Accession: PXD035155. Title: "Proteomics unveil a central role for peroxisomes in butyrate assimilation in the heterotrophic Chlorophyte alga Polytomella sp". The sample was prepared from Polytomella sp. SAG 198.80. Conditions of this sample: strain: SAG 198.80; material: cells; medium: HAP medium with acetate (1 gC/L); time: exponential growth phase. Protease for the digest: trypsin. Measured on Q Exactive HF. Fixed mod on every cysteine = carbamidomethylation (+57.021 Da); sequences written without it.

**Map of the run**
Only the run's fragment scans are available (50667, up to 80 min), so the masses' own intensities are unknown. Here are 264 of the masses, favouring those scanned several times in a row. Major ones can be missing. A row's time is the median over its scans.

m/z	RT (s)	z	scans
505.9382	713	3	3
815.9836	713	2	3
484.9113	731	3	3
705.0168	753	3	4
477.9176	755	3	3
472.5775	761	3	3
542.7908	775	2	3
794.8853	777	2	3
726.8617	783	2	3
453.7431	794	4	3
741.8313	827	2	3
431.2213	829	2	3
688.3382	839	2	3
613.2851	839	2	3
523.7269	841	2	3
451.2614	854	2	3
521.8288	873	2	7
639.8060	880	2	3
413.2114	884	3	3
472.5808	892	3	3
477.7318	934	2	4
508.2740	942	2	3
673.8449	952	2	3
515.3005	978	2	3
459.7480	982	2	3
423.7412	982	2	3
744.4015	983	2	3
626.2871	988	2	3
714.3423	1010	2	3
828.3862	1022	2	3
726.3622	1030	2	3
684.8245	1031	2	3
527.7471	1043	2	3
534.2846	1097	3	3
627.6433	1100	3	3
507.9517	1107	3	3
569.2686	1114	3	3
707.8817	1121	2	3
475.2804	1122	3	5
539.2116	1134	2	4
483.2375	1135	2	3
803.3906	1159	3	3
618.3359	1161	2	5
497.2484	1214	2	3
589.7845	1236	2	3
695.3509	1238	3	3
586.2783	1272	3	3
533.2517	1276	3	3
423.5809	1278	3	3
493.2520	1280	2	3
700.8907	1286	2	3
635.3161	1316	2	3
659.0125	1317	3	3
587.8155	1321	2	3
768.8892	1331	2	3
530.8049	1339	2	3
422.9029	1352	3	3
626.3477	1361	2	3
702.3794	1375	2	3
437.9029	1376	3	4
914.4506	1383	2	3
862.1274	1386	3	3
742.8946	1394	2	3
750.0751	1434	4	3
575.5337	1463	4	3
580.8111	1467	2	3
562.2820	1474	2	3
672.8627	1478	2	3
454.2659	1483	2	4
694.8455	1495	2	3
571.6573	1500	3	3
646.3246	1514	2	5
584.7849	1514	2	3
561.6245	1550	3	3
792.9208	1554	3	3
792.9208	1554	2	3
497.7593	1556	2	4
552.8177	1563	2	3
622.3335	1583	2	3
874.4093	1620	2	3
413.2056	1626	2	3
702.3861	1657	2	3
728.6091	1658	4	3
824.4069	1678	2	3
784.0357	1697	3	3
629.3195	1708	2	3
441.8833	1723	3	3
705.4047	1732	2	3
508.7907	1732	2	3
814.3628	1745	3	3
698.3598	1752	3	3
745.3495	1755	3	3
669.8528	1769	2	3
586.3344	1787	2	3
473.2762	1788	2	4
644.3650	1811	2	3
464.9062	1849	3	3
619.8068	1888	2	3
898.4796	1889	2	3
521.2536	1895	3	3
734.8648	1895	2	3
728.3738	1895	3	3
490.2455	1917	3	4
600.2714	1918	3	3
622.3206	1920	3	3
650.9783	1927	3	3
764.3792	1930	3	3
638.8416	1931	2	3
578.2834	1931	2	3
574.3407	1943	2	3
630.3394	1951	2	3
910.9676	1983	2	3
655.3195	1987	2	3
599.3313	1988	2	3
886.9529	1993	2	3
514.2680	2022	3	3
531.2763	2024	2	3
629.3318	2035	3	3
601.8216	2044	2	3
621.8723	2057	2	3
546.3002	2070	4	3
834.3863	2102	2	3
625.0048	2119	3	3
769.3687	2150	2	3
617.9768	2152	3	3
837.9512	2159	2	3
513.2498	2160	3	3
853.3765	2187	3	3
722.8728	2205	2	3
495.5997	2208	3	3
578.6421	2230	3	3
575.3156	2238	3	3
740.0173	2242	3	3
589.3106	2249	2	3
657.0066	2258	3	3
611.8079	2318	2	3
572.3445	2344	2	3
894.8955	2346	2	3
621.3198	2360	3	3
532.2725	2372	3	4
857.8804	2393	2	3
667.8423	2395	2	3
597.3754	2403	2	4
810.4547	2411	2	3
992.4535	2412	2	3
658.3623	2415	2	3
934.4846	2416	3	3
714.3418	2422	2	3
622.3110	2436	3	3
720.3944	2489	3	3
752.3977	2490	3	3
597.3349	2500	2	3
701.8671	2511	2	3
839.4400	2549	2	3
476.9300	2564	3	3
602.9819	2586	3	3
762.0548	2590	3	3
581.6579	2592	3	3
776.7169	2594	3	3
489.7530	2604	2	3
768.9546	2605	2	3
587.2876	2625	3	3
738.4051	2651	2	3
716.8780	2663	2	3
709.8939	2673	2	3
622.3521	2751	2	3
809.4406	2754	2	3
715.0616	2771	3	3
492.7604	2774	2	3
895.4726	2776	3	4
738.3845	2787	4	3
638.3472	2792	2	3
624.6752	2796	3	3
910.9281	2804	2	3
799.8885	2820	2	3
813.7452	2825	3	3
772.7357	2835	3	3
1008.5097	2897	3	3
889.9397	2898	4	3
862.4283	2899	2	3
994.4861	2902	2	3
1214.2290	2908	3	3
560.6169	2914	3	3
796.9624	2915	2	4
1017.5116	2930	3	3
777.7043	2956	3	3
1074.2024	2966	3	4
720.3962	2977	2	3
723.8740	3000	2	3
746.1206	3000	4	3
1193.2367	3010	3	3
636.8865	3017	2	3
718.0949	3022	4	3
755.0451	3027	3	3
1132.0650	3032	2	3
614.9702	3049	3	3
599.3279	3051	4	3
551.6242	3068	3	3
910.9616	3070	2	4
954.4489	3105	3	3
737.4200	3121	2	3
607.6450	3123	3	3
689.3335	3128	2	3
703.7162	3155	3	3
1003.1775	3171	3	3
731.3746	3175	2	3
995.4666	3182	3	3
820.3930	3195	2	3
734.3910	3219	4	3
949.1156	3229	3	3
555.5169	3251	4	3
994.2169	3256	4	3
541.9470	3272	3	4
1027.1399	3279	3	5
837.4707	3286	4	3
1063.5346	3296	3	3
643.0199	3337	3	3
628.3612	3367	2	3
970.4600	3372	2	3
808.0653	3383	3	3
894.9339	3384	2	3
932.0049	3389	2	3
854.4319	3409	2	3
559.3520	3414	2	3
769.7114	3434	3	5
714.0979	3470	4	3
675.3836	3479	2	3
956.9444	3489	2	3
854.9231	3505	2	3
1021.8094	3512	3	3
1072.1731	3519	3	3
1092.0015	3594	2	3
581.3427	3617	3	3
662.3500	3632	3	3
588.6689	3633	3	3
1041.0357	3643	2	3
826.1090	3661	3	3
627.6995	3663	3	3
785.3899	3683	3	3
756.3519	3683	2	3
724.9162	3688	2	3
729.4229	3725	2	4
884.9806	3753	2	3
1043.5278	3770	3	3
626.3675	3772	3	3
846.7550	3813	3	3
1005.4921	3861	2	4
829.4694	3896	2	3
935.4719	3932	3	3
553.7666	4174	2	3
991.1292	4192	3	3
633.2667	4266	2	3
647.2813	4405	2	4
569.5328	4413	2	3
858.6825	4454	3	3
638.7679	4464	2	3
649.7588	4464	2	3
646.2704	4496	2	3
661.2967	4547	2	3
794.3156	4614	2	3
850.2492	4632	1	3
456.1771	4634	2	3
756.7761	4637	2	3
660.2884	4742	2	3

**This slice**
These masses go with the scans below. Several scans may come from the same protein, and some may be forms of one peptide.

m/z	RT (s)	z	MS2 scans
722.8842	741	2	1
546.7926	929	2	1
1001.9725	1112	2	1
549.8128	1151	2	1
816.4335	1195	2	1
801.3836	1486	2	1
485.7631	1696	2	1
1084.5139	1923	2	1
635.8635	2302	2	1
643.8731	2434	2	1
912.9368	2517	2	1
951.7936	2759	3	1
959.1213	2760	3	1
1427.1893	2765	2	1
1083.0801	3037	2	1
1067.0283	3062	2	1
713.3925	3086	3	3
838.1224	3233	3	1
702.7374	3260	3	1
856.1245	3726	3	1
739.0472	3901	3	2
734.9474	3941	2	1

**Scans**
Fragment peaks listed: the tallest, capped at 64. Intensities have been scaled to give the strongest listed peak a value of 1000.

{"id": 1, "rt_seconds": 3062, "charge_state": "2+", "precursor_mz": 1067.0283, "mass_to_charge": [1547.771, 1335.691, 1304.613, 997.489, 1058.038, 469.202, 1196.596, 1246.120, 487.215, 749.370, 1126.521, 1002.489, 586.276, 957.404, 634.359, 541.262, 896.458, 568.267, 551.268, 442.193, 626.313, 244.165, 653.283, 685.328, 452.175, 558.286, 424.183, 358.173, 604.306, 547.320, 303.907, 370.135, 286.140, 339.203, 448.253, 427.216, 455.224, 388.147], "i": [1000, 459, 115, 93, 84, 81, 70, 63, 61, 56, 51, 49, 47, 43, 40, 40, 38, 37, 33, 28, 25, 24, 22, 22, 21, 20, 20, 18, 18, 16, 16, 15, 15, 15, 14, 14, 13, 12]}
Marked peaks:
y2	244.165
b3	286.140
internal PLQ	339.203
internal GSNV	358.173
internal EGSN	388.147
y4	448.253
b5-H2O	469.202
b5	487.215
y5	547.320
a6	558.286
b6-H2O	568.267
b6	586.276
y6	634.359
y7	749.370
y8	896.458
y9	997.489
p-H2O²⁺	1058.038
y12	1335.691
y14	1547.771
Interpretation: VEGSNVPDPLQTFDSVGFPK
Probability: 99%
Other possibilities: none found
Protein: RNA helicase (PPAR00522_LOCUS8497, A0A7S0YC64, Polytomella parva)

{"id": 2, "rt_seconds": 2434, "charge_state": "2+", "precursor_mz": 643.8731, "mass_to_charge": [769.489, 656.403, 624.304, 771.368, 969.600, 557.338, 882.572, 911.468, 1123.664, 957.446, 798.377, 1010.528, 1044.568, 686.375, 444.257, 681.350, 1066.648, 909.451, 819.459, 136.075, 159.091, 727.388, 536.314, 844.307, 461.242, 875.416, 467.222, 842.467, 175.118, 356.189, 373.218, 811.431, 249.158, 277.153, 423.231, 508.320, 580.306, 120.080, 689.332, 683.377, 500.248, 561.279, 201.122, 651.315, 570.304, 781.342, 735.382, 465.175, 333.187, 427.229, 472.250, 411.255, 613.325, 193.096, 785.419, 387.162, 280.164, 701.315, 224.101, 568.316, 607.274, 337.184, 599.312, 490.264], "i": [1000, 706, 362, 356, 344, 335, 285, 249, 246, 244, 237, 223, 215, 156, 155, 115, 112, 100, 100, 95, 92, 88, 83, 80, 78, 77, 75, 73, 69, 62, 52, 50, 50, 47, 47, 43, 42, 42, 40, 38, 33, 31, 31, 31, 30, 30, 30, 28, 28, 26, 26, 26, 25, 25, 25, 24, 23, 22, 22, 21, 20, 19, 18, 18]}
Marked peaks:
imm. Y	136.075
y1	175.118
a2	193.096
internal SL	201.122
y3-NH3	356.189
y3	373.218
b4-H2O	387.162
internal PSLL	411.255
y4-NH3	427.229
y4	444.257
b5-H2O	500.248
y5	557.338
b6-H2O	613.325
y6	656.403
y7	769.489
y8	882.572
y9	969.600
y10	1066.648
y11	1123.664
Interpretation: YGPSLLVLAPTR
Probability: 99%
Other possibilities: none found
Protein: RNA helicase (PPAR00522_LOCUS8497, A0A7S0YC64, Polytomella parva)

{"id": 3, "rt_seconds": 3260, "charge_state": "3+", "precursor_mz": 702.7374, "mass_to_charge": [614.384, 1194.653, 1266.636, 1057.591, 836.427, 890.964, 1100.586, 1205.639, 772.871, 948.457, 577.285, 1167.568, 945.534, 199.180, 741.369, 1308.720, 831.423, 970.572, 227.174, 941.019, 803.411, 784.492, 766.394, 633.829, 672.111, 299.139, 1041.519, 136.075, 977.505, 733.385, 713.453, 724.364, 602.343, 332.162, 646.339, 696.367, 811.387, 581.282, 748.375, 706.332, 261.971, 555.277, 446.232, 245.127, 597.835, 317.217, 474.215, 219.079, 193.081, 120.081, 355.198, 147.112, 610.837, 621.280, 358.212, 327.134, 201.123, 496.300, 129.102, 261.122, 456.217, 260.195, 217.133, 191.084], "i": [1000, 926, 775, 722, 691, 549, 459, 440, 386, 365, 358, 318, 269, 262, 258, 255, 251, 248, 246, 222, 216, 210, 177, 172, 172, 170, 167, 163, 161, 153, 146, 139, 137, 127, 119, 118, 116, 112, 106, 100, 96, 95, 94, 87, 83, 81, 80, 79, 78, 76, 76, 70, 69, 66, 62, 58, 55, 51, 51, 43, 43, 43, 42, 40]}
Marked peaks:
y1-H2O	129.102
y1	147.112
a2	199.180
b2	227.174
y2	260.195
y3	317.217
internal AVPS	355.198
y11²⁺	597.835
y6	614.384
y7	713.453
y8	784.492
y9	970.572
y10	1057.591
y11	1194.653
Interpretation: LLVTASDVIHSWAVPSLGIK
Probability: 99%
Other possibilities: none found
Protein: cytochrome-c oxidase (PPAR00522_LOCUS13761, A0A7S0V2N7, Polytomella parva)

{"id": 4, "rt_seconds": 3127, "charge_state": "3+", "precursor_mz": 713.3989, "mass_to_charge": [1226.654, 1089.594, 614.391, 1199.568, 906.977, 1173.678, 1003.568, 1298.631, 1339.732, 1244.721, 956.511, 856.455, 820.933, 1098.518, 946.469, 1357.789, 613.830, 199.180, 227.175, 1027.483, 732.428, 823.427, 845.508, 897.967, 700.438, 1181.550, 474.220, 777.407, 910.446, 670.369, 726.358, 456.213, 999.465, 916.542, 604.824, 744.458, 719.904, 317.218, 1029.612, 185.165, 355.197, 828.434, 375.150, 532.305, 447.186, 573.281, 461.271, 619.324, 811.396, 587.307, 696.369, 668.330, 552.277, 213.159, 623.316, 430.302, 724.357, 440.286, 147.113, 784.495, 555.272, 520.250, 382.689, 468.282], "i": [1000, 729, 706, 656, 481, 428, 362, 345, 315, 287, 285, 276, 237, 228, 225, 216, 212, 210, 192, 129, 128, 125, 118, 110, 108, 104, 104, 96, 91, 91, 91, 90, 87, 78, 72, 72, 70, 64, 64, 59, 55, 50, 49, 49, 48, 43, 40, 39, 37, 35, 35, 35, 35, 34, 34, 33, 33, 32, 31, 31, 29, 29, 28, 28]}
Relative to scan 3, the neutral mass is about 31.98 Da heavier. Recurring here: scan 3's b2, y1, y3, y6 and y8. Moved by the same mass, divided by the ion's charge: that scan's y10 to 1089.594, y11 to 1226.654, y11²⁺ to 613.830.
Marked peaks:
y1	147.113
internal LV-CO	185.165
a2	199.180
internal LV	213.159
b2	227.175
y3	317.218
internal AVPS	355.197
internal TASD	375.150
y4	430.302
internal PSLGI	468.282
y11-H2O²⁺	604.824
y11²⁺	613.830
y6	614.391
y12²⁺	670.369
y13²⁺	719.904
y8	784.495
y15²⁺	820.933
y16²⁺	856.455
y17-H2O²⁺	897.967
y17²⁺	906.977
y18²⁺	956.511
y10	1089.594
y11	1226.654
y12	1339.732
Interpretation: LLVTASDVIHSW(diox)AVPSLGIK
Probability: 85%
Other possibilities: none found
Protein: cytochrome-c oxidase (PPAR00522_LOCUS13761, A0A7S0V2N7, Polytomella parva)

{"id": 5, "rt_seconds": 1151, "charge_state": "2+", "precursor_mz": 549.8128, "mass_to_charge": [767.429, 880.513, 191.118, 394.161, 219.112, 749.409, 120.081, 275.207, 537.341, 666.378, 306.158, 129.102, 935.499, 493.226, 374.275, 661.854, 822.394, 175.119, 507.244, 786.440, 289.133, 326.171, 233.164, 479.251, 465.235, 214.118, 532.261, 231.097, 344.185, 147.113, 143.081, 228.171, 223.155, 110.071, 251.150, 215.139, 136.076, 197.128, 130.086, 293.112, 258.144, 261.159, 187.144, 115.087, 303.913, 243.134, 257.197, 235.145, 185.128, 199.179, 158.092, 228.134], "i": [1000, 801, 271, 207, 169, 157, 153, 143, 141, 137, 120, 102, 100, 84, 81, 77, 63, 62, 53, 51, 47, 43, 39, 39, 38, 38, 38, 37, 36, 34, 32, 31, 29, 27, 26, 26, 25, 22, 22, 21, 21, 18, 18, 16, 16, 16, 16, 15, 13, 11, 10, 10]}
Marked peaks:
imm. F	120.081
y1-H2O	129.102
y1-NH3	130.086
imm. Y	136.076
y1	147.113
internal LT-CO	187.144
a2	191.118
internal LT-H2O	197.128
internal LT	215.139
b2	219.112
internal VK	228.171
internal TE	231.097
internal FL-CO	233.164
y2-H2O	257.197
internal FL	261.159
y2	275.207
internal EY	293.112
y3	374.275
internal TEY	394.161
internal TEYV	493.226
internal LTEY	507.244
y4	537.341
y5	666.378
y6	767.429
y7	880.513
Interpretation: AFLTEYVKK
Probability: 99%
Other possibilities: none found
Protein: cytochrome-c oxidase (PPAR00522_LOCUS13761, A0A7S0V2N7, Polytomella parva)

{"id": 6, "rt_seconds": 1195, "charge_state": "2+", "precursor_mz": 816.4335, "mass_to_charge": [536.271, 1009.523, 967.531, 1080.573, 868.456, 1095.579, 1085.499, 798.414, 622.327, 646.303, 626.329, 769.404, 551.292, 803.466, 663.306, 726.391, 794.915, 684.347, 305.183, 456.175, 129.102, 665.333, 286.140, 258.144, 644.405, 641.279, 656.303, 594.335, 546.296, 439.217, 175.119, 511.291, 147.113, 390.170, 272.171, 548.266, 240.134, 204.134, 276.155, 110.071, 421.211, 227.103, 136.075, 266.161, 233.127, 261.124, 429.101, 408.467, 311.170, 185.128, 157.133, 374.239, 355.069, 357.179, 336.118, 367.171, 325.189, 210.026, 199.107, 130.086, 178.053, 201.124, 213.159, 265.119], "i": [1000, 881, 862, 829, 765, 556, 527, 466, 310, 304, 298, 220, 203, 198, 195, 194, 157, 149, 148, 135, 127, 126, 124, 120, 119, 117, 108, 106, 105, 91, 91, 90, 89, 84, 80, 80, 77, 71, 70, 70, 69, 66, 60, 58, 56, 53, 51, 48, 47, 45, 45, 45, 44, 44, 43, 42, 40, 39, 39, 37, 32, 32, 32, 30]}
Marked peaks:
imm. H	110.071
y1-H2O	129.102
y1-NH3	130.086
imm. Y	136.075
y1	147.113
a2	157.133
b2	185.128
internal PY-CO	233.127
y2-H2O	258.144
internal PY	261.124
y2	276.155
internal TQH	367.171
y3-H2O	421.211
y3	439.217
y4	536.271
b5	551.292
a6	594.335
b6	622.327
b7	769.404
b8	868.456
b9	967.531
y8	1009.523
y9	1080.573
b10	1095.579
Interpretation: AITQHAFVVQPYEK via the M+1 peak
Probability: 99%
Other possibilities: none found
Protein: RNA helicase (PPAR00522_LOCUS8497, A0A7S0YC64, Polytomella parva)

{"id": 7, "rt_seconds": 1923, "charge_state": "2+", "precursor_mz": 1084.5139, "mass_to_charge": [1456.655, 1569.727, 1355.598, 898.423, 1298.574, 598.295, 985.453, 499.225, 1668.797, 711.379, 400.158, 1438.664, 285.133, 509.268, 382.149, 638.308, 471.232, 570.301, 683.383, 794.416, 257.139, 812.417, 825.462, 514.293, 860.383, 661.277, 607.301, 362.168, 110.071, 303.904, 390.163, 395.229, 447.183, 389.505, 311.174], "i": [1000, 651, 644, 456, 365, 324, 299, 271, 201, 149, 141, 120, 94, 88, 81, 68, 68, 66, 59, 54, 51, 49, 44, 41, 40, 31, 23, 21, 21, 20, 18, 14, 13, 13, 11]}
Marked peaks:
imm. H	110.071
a2	257.139
b2	285.133
internal FDV	362.168
b3-H2O	382.149
internal PYE	390.163
y3	395.229
b3	400.158
internal PYEG	447.183
a4	471.232
b4	499.225
y5	509.268
a5	570.301
b5	598.295
y6	638.308
internal PSESPY	661.277
a6	683.383
b6	711.379
b7-H2O	794.416
b7	812.417
y8	898.423
y9	985.453
y12	1298.574
y13	1355.598
y14	1456.655
y15	1569.727
y16	1668.797
Interpretation: HFDVVITGPSESPYEGGTFK via the M+1 peak
Probability: 99%
Other possibilities: none found
Protein: UBC core domain-containing protein (PPAR00522_LOCUS1536, A0A7S0YA40, Polytomella parva)

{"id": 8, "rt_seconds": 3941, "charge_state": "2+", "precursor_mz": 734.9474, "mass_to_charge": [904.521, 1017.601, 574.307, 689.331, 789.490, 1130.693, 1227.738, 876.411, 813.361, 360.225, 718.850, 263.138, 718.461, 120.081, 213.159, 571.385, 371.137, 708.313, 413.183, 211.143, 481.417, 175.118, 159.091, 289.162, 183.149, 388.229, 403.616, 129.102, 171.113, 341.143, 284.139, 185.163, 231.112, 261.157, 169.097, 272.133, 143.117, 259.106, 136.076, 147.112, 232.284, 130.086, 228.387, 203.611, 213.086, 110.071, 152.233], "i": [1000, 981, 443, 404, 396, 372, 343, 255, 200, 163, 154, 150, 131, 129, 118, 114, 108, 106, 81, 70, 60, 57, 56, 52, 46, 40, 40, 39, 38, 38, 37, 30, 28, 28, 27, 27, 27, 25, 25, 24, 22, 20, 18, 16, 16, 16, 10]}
Marked peaks:
imm. F	120.081
a2	143.117
internal AP	169.097
b2	171.113
y1	175.118
internal PL-CO	183.149
internal LV-CO	185.163
internal PL	211.143
internal LV	213.159
y5	571.385
y6	718.461
y7	789.490
y8	904.521
y9	1017.601
y10	1130.693
y11	1227.738
Interpretation: VAAPLIDAFALVLR
Probability: 99%
Other possibilities: none found
Protein: Conserved oligomeric Golgi complex subunit 4 N-terminal domain-containing protein (PPAR00522_LOCUS4862, A0A7S0UPN0, Polytomella parva)
Further peaks fit a co-eluting peptide: EFGIDPENAFGFWDWVGGR (3+), giving y3 289.162, y4 388.229, y5 574.307, y6 689.331

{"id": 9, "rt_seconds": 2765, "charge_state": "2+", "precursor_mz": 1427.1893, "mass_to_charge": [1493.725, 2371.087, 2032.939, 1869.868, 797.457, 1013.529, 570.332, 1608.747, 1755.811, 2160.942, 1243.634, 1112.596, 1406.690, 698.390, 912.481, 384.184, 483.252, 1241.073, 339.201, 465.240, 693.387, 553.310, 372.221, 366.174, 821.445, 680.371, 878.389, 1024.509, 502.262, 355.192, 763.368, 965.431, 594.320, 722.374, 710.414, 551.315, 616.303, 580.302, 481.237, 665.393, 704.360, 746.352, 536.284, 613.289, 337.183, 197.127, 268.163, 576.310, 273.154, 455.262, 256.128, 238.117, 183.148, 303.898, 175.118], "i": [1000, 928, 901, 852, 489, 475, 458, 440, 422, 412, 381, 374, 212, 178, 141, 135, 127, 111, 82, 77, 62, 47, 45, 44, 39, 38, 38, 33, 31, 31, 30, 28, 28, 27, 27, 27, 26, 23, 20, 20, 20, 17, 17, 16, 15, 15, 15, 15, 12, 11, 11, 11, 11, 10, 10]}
Marked peaks:
y1	175.118
b2	197.127
internal PAS-H2O	238.117
internal PAS	256.128
b3	268.163
b4-H2O	337.183
internal QPI	339.201
b4	355.192
internal PASQ	384.184
b5-H2O	465.240
internal PASQP	481.237
b5	483.252
internal PIQY	502.262
y5-NH3	553.310
y5	570.332
b6	580.302
internal PASQPI	594.320
internal PIQYN	616.303
a7	665.393
b7	693.387
y6	698.390
internal PIQYNF	763.368
y7	797.457
b8	821.445
y8	912.481
y9	1013.529
y10	1112.596
y21-H2O²⁺	1241.073
y11	1243.634
y12	1406.690
y13	1493.725
y14	1608.747
y15	1755.811
y16	1869.868
y17	2032.939
Interpretation: VPASQPIQYNFDSYMVTDVQPGQLR
Probability: 99%
Other possibilities: none found
Protein: cytochrome-c oxidase (PPAR00522_LOCUS13761, A0A7S0V2N7, Polytomella parva)

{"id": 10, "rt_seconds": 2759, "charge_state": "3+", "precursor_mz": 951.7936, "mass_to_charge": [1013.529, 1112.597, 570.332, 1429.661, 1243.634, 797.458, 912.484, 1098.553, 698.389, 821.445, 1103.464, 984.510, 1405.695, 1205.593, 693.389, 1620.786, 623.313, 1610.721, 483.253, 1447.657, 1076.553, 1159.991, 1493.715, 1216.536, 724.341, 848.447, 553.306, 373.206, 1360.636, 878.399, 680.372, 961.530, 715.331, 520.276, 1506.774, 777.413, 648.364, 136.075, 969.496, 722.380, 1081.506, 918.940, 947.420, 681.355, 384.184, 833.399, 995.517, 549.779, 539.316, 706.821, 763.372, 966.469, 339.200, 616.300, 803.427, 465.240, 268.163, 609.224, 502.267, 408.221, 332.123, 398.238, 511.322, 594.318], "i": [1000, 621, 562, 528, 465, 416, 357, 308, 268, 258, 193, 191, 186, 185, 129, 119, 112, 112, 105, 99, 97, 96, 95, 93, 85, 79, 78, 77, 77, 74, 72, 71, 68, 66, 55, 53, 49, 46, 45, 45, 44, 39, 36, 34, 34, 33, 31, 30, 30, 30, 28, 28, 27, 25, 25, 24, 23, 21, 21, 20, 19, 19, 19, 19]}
The same neutral mass as scan 9, at another charge and at about the same time. Shared peaks include scan 9's y5, y6, y7, y8, y9, y10, y11 and y13.
Marked peaks:
imm. Y	136.075
b3	268.163
internal QPI	339.200
internal PASQ	384.184
b5-H2O	465.240
b5	483.253
y5-NH3	553.306
y5	570.332
internal PASQPI	594.318
internal PIQYN	616.300
y6-NH3	681.355
b7	693.389
y6	698.389
internal PIQYNF	763.372
y7	797.458
b8-H2O	803.427
b8	821.445
y8	912.484
b9	984.510
y9-H2O	995.517
y9	1013.529
b10	1098.553
y10	1112.597
y11	1243.634
b12	1360.636
b13-H2O	1429.661
y13	1493.715
b14	1610.721
Interpretation: VPASQPIQYNFDSYMVTDVQPGQLR
Probability: 95%
Other possibilities: PVASQPIQYNFDSYMVTDVQPGQLR (5%)
The peaks leave doubt about the order of one residue pair.
Protein: cytochrome-c oxidase (PPAR00522_LOCUS13761, A0A7S0V2N7, Polytomella parva)

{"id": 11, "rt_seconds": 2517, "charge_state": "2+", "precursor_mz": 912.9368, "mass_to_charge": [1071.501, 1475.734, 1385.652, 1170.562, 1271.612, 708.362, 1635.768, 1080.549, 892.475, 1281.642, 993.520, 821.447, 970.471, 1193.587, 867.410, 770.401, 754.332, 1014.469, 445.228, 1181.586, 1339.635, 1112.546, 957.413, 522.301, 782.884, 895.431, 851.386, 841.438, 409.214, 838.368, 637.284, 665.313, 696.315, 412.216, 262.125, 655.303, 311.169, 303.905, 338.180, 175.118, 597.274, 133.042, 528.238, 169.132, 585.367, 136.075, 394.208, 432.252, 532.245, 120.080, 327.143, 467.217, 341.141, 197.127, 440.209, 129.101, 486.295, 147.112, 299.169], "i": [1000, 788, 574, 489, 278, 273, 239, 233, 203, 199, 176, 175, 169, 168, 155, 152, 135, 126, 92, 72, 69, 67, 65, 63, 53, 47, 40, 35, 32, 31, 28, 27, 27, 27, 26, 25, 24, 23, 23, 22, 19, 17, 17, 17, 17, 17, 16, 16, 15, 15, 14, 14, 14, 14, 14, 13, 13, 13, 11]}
Marked peaks:
imm. F	120.080
imm. Y	136.075
internal PV-CO	169.132
y1	175.118
internal PV	197.127
internal PVN	311.169
y2	338.180
b4	341.141
a5	412.216
b5	440.209
y3	467.217
b7-H2O	637.284
b7	655.303
y6	754.332
y14-NH3²⁺	782.884
y7	867.410
y8	1014.469
y9	1071.501
y10	1170.562
y11	1271.612
y12	1385.652
y15-NH3	1635.768
Interpretation: N(deam)GAPVNTVGFLSAEEYR
Probability: 95%
Other possibilities: none found
Protein: RNA helicase (PPAR00522_LOCUS8497, A0A7S0YC64, Polytomella parva)

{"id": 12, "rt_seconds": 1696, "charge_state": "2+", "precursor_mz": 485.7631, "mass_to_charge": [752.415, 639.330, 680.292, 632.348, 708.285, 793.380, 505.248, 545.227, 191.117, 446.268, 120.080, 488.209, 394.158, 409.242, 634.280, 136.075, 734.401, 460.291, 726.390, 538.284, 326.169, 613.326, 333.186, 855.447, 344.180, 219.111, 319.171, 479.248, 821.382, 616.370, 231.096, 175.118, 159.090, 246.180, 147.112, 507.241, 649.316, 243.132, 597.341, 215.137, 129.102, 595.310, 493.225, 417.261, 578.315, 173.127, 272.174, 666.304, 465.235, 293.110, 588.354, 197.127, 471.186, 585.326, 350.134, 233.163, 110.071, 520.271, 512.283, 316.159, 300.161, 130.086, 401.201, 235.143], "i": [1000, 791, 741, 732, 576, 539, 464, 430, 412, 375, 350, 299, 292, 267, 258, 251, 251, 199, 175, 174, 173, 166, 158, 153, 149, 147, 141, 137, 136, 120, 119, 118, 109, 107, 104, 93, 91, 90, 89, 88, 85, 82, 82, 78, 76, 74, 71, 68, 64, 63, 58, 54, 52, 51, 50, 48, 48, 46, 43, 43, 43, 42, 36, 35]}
Against scan 5, the neutral mass is about 128.10 Da lighter. Recurring here: scan 5's b2 and y1. Moved by the same mass: scan 5's y3 to 246.180 (y2 here), y4 to 409.242 (y3 here), y5 to 538.284 (y4 here), y6 to 639.330 (y5 here), y7 to 752.415 (y6 here).
Marked peaks:
imm. F	120.080
y1-H2O	129.102
y1-NH3	130.086
imm. Y	136.075
y1	147.112
a2	191.117
b2	219.111
y2	246.180
internal LTE-H2O	326.169
internal LTE	344.180
internal TEY	394.158
y3	409.242
internal TEYV	493.225
internal LTEY	507.241
y4-H2O	520.271
y4	538.284
y5	639.330
y6-H2O	734.401
y6	752.415
Interpretation: AFLTEYVK
Probability: 99%
Other possibilities: none found
Protein: cytochrome-c oxidase (PPAR00522_LOCUS13761, A0A7S0V2N7, Polytomella parva)

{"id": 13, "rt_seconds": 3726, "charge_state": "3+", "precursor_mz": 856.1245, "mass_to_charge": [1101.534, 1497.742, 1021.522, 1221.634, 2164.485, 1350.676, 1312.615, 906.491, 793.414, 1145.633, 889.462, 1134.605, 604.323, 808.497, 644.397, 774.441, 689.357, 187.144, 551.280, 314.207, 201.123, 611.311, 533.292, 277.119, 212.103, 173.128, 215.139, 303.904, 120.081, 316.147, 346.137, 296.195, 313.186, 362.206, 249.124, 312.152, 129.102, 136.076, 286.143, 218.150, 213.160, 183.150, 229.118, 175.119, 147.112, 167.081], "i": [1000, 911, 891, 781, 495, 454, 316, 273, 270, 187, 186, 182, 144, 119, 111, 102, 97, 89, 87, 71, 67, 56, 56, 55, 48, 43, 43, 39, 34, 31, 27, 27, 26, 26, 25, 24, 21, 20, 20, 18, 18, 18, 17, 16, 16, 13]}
Marked peaks:
y1-H2O	129.102
y1	147.112
a2	173.128
b2	201.123
y2	218.150
b3-H2O	296.195
internal IQA	313.186
b3	314.207
y5	533.292
y11²⁺	551.280
y6	604.323
y8	774.441
b8-H2O	808.497
y9	889.462
y11	1101.534
Interpretation: TVLLSIQALLSDPNPDDGLATDVAK
Probability: 90%
Other possibilities: none found
Protein: UBC core domain-containing protein (PPAR00522_LOCUS1536, A0A7S0YA40, Polytomella parva)

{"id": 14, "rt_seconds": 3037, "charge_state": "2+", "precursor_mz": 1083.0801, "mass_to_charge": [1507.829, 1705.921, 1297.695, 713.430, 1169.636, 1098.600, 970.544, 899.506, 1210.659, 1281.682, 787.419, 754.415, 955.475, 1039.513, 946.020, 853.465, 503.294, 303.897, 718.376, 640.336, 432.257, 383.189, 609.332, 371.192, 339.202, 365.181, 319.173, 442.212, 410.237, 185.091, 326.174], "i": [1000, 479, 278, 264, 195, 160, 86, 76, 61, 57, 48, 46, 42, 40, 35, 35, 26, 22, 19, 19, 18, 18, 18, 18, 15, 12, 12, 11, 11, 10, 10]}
Marked peaks:
internal PS	185.091
y3	319.173
internal PIQ	339.202
internal PSPT	383.189
internal PIQA	410.237
y4	432.257
b5-H2O	442.212
y5	503.294
internal PIQAQA	609.332
y12-H2O²⁺	640.336
y7	713.430
y14²⁺	754.415
y16²⁺	853.465
y8	899.506
y9	970.544
y10	1098.600
y11	1169.636
y12	1297.695
y14	1507.829
y16	1705.921
Interpretation: AGFPSPTPIQAQAWPIALSGR
Probability: 99%
Other possibilities: none found
Protein: RNA helicase (PPAR00522_LOCUS8497, A0A7S0YC64, Polytomella parva)

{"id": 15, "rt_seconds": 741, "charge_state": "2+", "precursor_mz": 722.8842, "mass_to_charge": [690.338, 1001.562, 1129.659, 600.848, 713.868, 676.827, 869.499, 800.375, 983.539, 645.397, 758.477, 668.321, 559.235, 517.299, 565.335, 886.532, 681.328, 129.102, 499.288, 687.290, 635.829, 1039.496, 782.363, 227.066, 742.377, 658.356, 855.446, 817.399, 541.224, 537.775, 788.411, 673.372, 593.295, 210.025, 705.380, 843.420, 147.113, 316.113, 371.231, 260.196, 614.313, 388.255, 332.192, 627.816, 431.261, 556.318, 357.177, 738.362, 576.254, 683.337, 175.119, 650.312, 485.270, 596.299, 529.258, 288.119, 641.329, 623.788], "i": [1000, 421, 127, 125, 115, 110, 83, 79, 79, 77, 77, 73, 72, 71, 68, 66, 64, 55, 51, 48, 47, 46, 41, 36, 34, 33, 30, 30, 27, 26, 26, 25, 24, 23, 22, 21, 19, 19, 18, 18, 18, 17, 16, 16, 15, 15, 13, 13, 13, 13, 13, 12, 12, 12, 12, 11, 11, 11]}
Marked peaks:
y1-H2O	129.102
y1	147.113
b2-H2O	227.066
y2	260.196
a3	288.119
b3	316.113
internal DQL	357.177
y3-NH3	371.231
y3	388.255
internal KDQL	485.270
y4-H2O	499.288
y4	517.299
b9²⁺	529.258
b5-H2O	541.224
y9-H2O²⁺	556.318
b5	559.235
y9²⁺	565.335
b10²⁺	593.295
y10²⁺	600.848
b11-NH3²⁺	641.329
y5	645.397
y11²⁺	658.356
b6	687.290
p-H2O²⁺	713.868
y6	758.477
b7-H2O	782.363
b7	800.375
y7-NH3	869.499
y7	886.532
y8-H2O	983.539
y8	1001.562
b9-H2O	1039.496
y9	1129.659
Interpretation: (ac)-SDAKDQLKEQLK
Probability: 99%
Other possibilities: none found
Protein: cytochrome-c oxidase (PPAR00522_LOCUS13761, A0A7S0V2N7, Polytomella parva)

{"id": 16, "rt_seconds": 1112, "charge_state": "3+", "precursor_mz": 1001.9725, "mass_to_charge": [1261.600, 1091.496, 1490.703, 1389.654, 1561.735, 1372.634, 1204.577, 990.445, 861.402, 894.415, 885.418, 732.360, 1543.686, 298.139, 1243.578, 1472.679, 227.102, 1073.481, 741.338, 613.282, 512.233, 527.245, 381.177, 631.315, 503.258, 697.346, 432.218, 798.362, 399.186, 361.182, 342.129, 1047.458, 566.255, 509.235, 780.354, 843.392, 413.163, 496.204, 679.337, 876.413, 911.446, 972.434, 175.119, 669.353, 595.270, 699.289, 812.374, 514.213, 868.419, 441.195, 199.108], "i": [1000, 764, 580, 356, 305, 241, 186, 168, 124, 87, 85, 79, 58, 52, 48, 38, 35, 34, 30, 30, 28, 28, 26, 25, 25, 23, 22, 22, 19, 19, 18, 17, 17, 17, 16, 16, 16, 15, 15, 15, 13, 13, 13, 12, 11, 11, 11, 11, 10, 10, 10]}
Marked peaks: nothing assigned
Interpretation: unassigned

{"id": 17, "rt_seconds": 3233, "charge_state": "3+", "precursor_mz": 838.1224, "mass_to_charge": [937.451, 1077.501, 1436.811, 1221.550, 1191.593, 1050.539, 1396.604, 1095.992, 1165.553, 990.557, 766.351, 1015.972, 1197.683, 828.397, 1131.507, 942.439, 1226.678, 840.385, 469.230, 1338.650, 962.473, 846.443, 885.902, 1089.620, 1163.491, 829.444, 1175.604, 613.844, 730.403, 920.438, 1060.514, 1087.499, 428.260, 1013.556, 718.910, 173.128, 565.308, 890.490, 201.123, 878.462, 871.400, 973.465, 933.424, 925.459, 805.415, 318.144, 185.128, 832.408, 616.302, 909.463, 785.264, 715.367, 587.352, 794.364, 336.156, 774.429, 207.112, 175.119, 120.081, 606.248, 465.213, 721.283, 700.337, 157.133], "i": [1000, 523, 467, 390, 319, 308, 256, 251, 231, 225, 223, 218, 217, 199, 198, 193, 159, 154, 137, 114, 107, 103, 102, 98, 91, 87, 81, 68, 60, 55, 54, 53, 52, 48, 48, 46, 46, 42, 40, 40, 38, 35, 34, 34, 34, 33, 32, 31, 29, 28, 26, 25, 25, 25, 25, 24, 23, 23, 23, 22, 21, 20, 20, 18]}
Marked peaks:
imm. F	120.081
a2	173.128
b2	201.123
b5-H2O	469.230
y12²⁺	613.844
b6-H2O	616.302
b7-H2O	715.367
y14²⁺	718.910
y8	730.403
y15-NH3²⁺	774.429
y17²⁺	890.490
y10	990.557
y19²⁺	1013.556
y11	1089.620
y12	1226.678
y14	1436.811
Interpretation: SIASQFVTNQPIHVFIGGVEAGLK
Probability: 90%
Other possibilities: none found
Protein: RNA helicase (PPAR00522_LOCUS8497, A0A7S0YC64, Polytomella parva)

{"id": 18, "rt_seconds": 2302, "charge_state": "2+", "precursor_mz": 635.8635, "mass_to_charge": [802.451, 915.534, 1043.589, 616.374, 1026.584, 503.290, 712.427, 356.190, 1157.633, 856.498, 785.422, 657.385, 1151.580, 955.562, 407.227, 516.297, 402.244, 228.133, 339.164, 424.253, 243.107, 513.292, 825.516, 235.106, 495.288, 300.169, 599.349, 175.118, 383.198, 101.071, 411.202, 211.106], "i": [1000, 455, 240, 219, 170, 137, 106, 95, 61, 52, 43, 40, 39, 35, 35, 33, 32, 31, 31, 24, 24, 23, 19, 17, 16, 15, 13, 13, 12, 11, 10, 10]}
Marked peaks:
imm. Q	101.071
y1	175.118
b2-NH3	211.106
b2	228.133
internal NQ	243.107
internal IW	300.169
b3-NH3	339.164
b3	356.190
y3	402.244
y4	503.290
y8-H2O²⁺	513.292
y5-NH3	599.349
y5	616.374
y6-NH3	785.422
y6	802.451
y7	915.534
y8	1043.589
y9	1157.633
Interpretation: LNQIWLTINR
Probability: 99%
Other possibilities: none found
Protein: cytochrome-c oxidase (PPAR00522_LOCUS13761, A0A7S0V2N7, Polytomella parva)

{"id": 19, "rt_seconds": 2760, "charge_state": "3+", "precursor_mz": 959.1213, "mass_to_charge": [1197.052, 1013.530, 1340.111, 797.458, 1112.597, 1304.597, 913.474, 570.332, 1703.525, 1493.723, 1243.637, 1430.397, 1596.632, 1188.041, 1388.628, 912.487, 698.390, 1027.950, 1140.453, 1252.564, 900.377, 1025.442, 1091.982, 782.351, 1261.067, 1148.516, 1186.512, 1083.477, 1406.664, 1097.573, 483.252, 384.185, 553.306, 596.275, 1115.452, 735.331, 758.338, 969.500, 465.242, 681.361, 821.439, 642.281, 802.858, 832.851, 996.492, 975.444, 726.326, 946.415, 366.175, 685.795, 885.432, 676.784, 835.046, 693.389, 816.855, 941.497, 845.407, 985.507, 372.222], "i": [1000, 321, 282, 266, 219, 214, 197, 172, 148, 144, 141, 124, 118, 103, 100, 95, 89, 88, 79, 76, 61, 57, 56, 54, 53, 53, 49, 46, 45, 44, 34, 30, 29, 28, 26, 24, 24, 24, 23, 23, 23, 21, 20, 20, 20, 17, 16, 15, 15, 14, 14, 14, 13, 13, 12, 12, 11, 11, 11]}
Against scan 9, this peptide measures about 21.98 Da heavier. Recurring here: that scan's y5, y6, y7, y8, y9, y10, y11 and y13.
Marked peaks:
internal PASQ	384.185
b5-H2O	465.242
b5	483.252
y5-NH3	553.306
y5	570.332
y6-NH3	681.361
b7	693.389
y6	698.390
y7	797.458
b8	821.439
y8	912.487
y16²⁺	946.415
y9-NH3	996.492
y9	1013.530
y17²⁺	1027.950
y18-NH3²⁺	1083.477
y18²⁺	1091.982
y10	1112.597
y19²⁺	1148.516
y20-H2O²⁺	1188.041
y20²⁺	1197.052
y11	1243.637
y21-NH3²⁺	1252.564
y21²⁺	1261.067
y22²⁺	1304.597
y23²⁺	1340.111
y24²⁺	1388.628
y13	1493.723
Interpretation: VPASQPIQYNFDSYMVTDVQPGQLR and a sodium ion in place of a proton (+21.982 Da), position not fixed by the fragments
Probability: 90%
Other possibilities: none found
Protein: cytochrome-c oxidase (PPAR00522_LOCUS13761, A0A7S0V2N7, Polytomella parva)

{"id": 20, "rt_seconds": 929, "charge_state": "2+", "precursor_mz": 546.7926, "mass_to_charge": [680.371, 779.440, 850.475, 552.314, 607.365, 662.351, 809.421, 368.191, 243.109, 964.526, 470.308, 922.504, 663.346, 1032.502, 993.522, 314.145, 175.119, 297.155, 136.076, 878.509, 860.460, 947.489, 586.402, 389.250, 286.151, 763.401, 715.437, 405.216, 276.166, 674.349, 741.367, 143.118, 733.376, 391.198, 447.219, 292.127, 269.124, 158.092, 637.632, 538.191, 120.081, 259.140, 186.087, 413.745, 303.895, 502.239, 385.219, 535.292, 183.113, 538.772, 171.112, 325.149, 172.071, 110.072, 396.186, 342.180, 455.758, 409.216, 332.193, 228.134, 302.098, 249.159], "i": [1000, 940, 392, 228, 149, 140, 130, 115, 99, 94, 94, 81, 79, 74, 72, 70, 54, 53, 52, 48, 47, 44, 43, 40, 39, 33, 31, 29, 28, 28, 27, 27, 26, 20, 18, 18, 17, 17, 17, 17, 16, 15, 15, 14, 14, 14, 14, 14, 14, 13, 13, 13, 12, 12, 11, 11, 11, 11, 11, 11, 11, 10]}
Marked peaks:
imm. Y	136.076
y1-NH3	158.092
internal GN	172.071
y1	175.119
internal NA	186.087
internal VQ	228.134
b3	243.109
y2-NH3	259.140
y2	276.166
a4	286.151
internal QY	292.127
b4	314.145
internal GNAV	342.180
y3	389.250
internal VQY	391.198
b5-NH3	396.186
internal QYI	405.216
y4-NH3	535.292
y4	552.314
y5-NH3	663.346
y5	680.371
y6	779.440
y7	850.475
y8-NH3	947.489
y8	964.526
Interpretation: AGNAVQYITR
Probability: 99%
Other possibilities: none found
Protein: Pescadillo homolog (PPAR00522_LOCUS20480, A0A7S0VIV9, Polytomella parva)
Further peaks fit a co-eluting peptide: GILSDHPVVR (2+), giving b2 171.112, y4 470.308, y5 607.365, y7 809.421, y8 922.504

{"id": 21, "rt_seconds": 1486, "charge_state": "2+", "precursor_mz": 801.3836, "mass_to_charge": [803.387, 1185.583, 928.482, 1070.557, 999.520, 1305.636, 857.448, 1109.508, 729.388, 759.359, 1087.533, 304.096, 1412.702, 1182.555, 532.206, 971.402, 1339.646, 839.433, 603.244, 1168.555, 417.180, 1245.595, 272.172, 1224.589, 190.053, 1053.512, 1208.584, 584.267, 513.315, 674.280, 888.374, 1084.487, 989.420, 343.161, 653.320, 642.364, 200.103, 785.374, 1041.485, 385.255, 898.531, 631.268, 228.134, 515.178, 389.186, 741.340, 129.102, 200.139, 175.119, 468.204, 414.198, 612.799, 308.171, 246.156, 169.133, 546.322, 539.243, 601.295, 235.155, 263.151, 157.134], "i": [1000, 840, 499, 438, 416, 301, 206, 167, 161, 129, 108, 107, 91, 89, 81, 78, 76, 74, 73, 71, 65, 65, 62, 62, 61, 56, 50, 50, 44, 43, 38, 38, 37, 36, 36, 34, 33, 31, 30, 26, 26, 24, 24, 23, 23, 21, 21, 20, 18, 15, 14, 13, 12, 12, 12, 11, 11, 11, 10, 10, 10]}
Marked peaks:
y1	175.119
b1	190.053
internal AQ	200.103
internal NL-CO	200.139
internal NL	228.134
y2	272.172
b2	304.096
internal NLD	343.161
y3	385.255
a3	389.186
internal NLDA	414.198
b3	417.180
y4	513.315
b4-NH3	515.178
b4	532.206
b5-CH4SO	539.243
b5	603.244
b6	674.280
y6	729.388
y7-H2O	839.433
y7	857.448
y8	928.482
y9	999.520
y10	1070.557
y11-NH3	1168.555
y11	1185.583
y13	1412.702
Interpretation: (ac)-M(ox)NLDAAAQSEQLPR
Probability: 99%
Other possibilities: none found
Protein: UBC core domain-containing protein (PPAR00522_LOCUS1536, A0A7S0YA40, Polytomella parva)

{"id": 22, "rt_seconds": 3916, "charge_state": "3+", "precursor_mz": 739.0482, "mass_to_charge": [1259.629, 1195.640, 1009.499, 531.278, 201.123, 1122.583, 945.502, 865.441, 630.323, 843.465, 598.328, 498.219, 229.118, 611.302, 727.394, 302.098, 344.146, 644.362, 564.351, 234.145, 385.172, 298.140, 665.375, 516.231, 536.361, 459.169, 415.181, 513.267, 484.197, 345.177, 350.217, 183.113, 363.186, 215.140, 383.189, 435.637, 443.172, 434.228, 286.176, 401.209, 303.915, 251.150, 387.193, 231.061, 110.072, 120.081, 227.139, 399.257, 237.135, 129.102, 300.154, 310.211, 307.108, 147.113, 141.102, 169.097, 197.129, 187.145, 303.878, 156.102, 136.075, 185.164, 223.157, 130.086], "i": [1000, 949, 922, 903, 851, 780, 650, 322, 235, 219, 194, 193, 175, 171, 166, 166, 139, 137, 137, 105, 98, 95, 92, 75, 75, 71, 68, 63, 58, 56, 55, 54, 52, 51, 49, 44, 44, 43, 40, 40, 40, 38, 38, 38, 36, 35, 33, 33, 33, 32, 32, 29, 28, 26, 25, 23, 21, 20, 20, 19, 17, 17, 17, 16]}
Marked peaks:
imm. H	110.072
imm. F	120.081
y1-H2O	129.102
y1-NH3	130.086
internal PA-CO	141.102
y1	147.113
internal PA	169.097
internal LT-CO	187.145
internal LT-H2O	197.129
a2	201.123
internal LT	215.140
b2	229.118
internal DD	231.061
y2	234.145
internal VH	237.135
internal HL	251.150
internal ALT	286.176
internal PAE	298.140
internal DAL	300.154
internal DDA	302.098
b3	344.146
y3-H2O	345.177
internal LVH	350.217
y3	363.186
internal PAES	385.172
y7-H2O²⁺	387.193
internal ALTL	399.257
internal LDDA	415.181
y4	434.228
b4	459.169
y5-H2O	513.267
y5	531.278
y11-CH4SO²⁺	598.328
y11²⁺	630.323
y6	644.362
y13-H2O²⁺	727.394
y15²⁺	843.465
y9-CH4SO	945.502
y9	1009.499
y10	1122.583
y11-CH4SO	1195.640
y11	1259.629
Interpretation: DLDDALTLVHLFAM(ox)LPAESK
Probability: 99%
Other possibilities: none found
Protein: Pescadillo homolog (PPAR00522_LOCUS20480, A0A7S0VIV9, Polytomella parva)

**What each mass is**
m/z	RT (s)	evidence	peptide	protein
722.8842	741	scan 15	(ac)-SDAKDQLKEQLK	cytochrome-c oxidase (A0A7S0V2N7)
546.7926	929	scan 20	AGNAVQYITR	Pescadillo homolog (A0A7S0VIV9)
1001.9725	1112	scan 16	unassigned	-
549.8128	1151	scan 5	AFLTEYVKK	cytochrome-c oxidase (A0A7S0V2N7)
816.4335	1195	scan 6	AITQHAFVVQPYEK via the M+1 peak	RNA helicase (A0A7S0YC64)
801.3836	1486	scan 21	(ac)-M(ox)NLDAAAQSEQLPR	UBC core domain-containing protein (A0A7S0YA40)
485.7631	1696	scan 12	AFLTEYVK	cytochrome-c oxidase (A0A7S0V2N7)
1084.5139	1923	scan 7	HFDVVITGPSESPYEGGTFK via the M+1 peak	UBC core domain-containing protein (A0A7S0YA40)
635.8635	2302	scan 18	LNQIWLTINR	cytochrome-c oxidase (A0A7S0V2N7)
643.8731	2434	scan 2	YGPSLLVLAPTR	RNA helicase (A0A7S0YC64)
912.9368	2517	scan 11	N(deam)GAPVNTVGFLSAEEYR	RNA helicase (A0A7S0YC64)
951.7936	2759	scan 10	VPASQPIQYNFDSYMVTDVQPGQLR	cytochrome-c oxidase (A0A7S0V2N7)
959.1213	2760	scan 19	VPASQPIQYNFDSYMVTDVQPGQLR plus a sodium ion in place of a proton (+21.982 Da), site not determined	cytochrome-c oxidase (A0A7S0V2N7)
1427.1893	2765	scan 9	VPASQPIQYNFDSYMVTDVQPGQLR	cytochrome-c oxidase (A0A7S0V2N7)
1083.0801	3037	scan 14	AGFPSPTPIQAQAWPIALSGR	RNA helicase (A0A7S0YC64)
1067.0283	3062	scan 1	VEGSNVPDPLQTFDSVGFPK	RNA helicase (A0A7S0YC64)
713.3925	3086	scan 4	LLVTASDVIHSW(diox)AVPSLGIK	cytochrome-c oxidase (A0A7S0V2N7)
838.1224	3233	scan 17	SIASQFVTNQPIHVFIGGVEAGLK	RNA helicase (A0A7S0YC64)
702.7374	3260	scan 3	LLVTASDVIHSWAVPSLGIK	cytochrome-c oxidase (A0A7S0V2N7)
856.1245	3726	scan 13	TVLLSIQALLSDPNPDDGLATDVAK	UBC core domain-containing protein (A0A7S0YA40)
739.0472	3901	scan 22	DLDDALTLVHLFAM(ox)LPAESK	Pescadillo homolog (A0A7S0VIV9)
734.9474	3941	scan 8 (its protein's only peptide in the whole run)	VAAPLIDAFALVLR	Conserved oligomeric Golgi complex subunit 4 N-terminal domain-containing protein (A0A7S0UPN0) (rests on one peptide)

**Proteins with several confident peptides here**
- Scans 1, 2, 6, 11, 14 and 17: 6 peptides of RNA helicase (PPAR00522_LOCUS8497, A0A7S0YC64, Polytomella parva). These scans cover residues 109-125, 132-151, 160-180, 213-224, 335-358 and 362-375 of its 543 residues.
- Scans 3, 4, 5, 9, 10, 12, 15, 18 and 19: 6 peptides of cytochrome-c oxidase (PPAR00522_LOCUS13761, A0A7S0V2N7, Polytomella parva). These scans cover residues 2-13, 34-58, 76-95, 103-112 and 142-150 of its 153 residues.
- Scans 7, 13 and 21: 3 peptides of UBC core domain-containing protein (PPAR00522_LOCUS1536, A0A7S0YA40, Polytomella parva). These scans cover residues 1-14, 42-61 and 111-135 of its 158 residues.
- Scans 20 and 22: 2 peptides of Pescadillo homolog (PPAR00522_LOCUS20480, A0A7S0VIV9, Polytomella parva). These scans cover residues 10-19 and 127-146 of its 379 residues.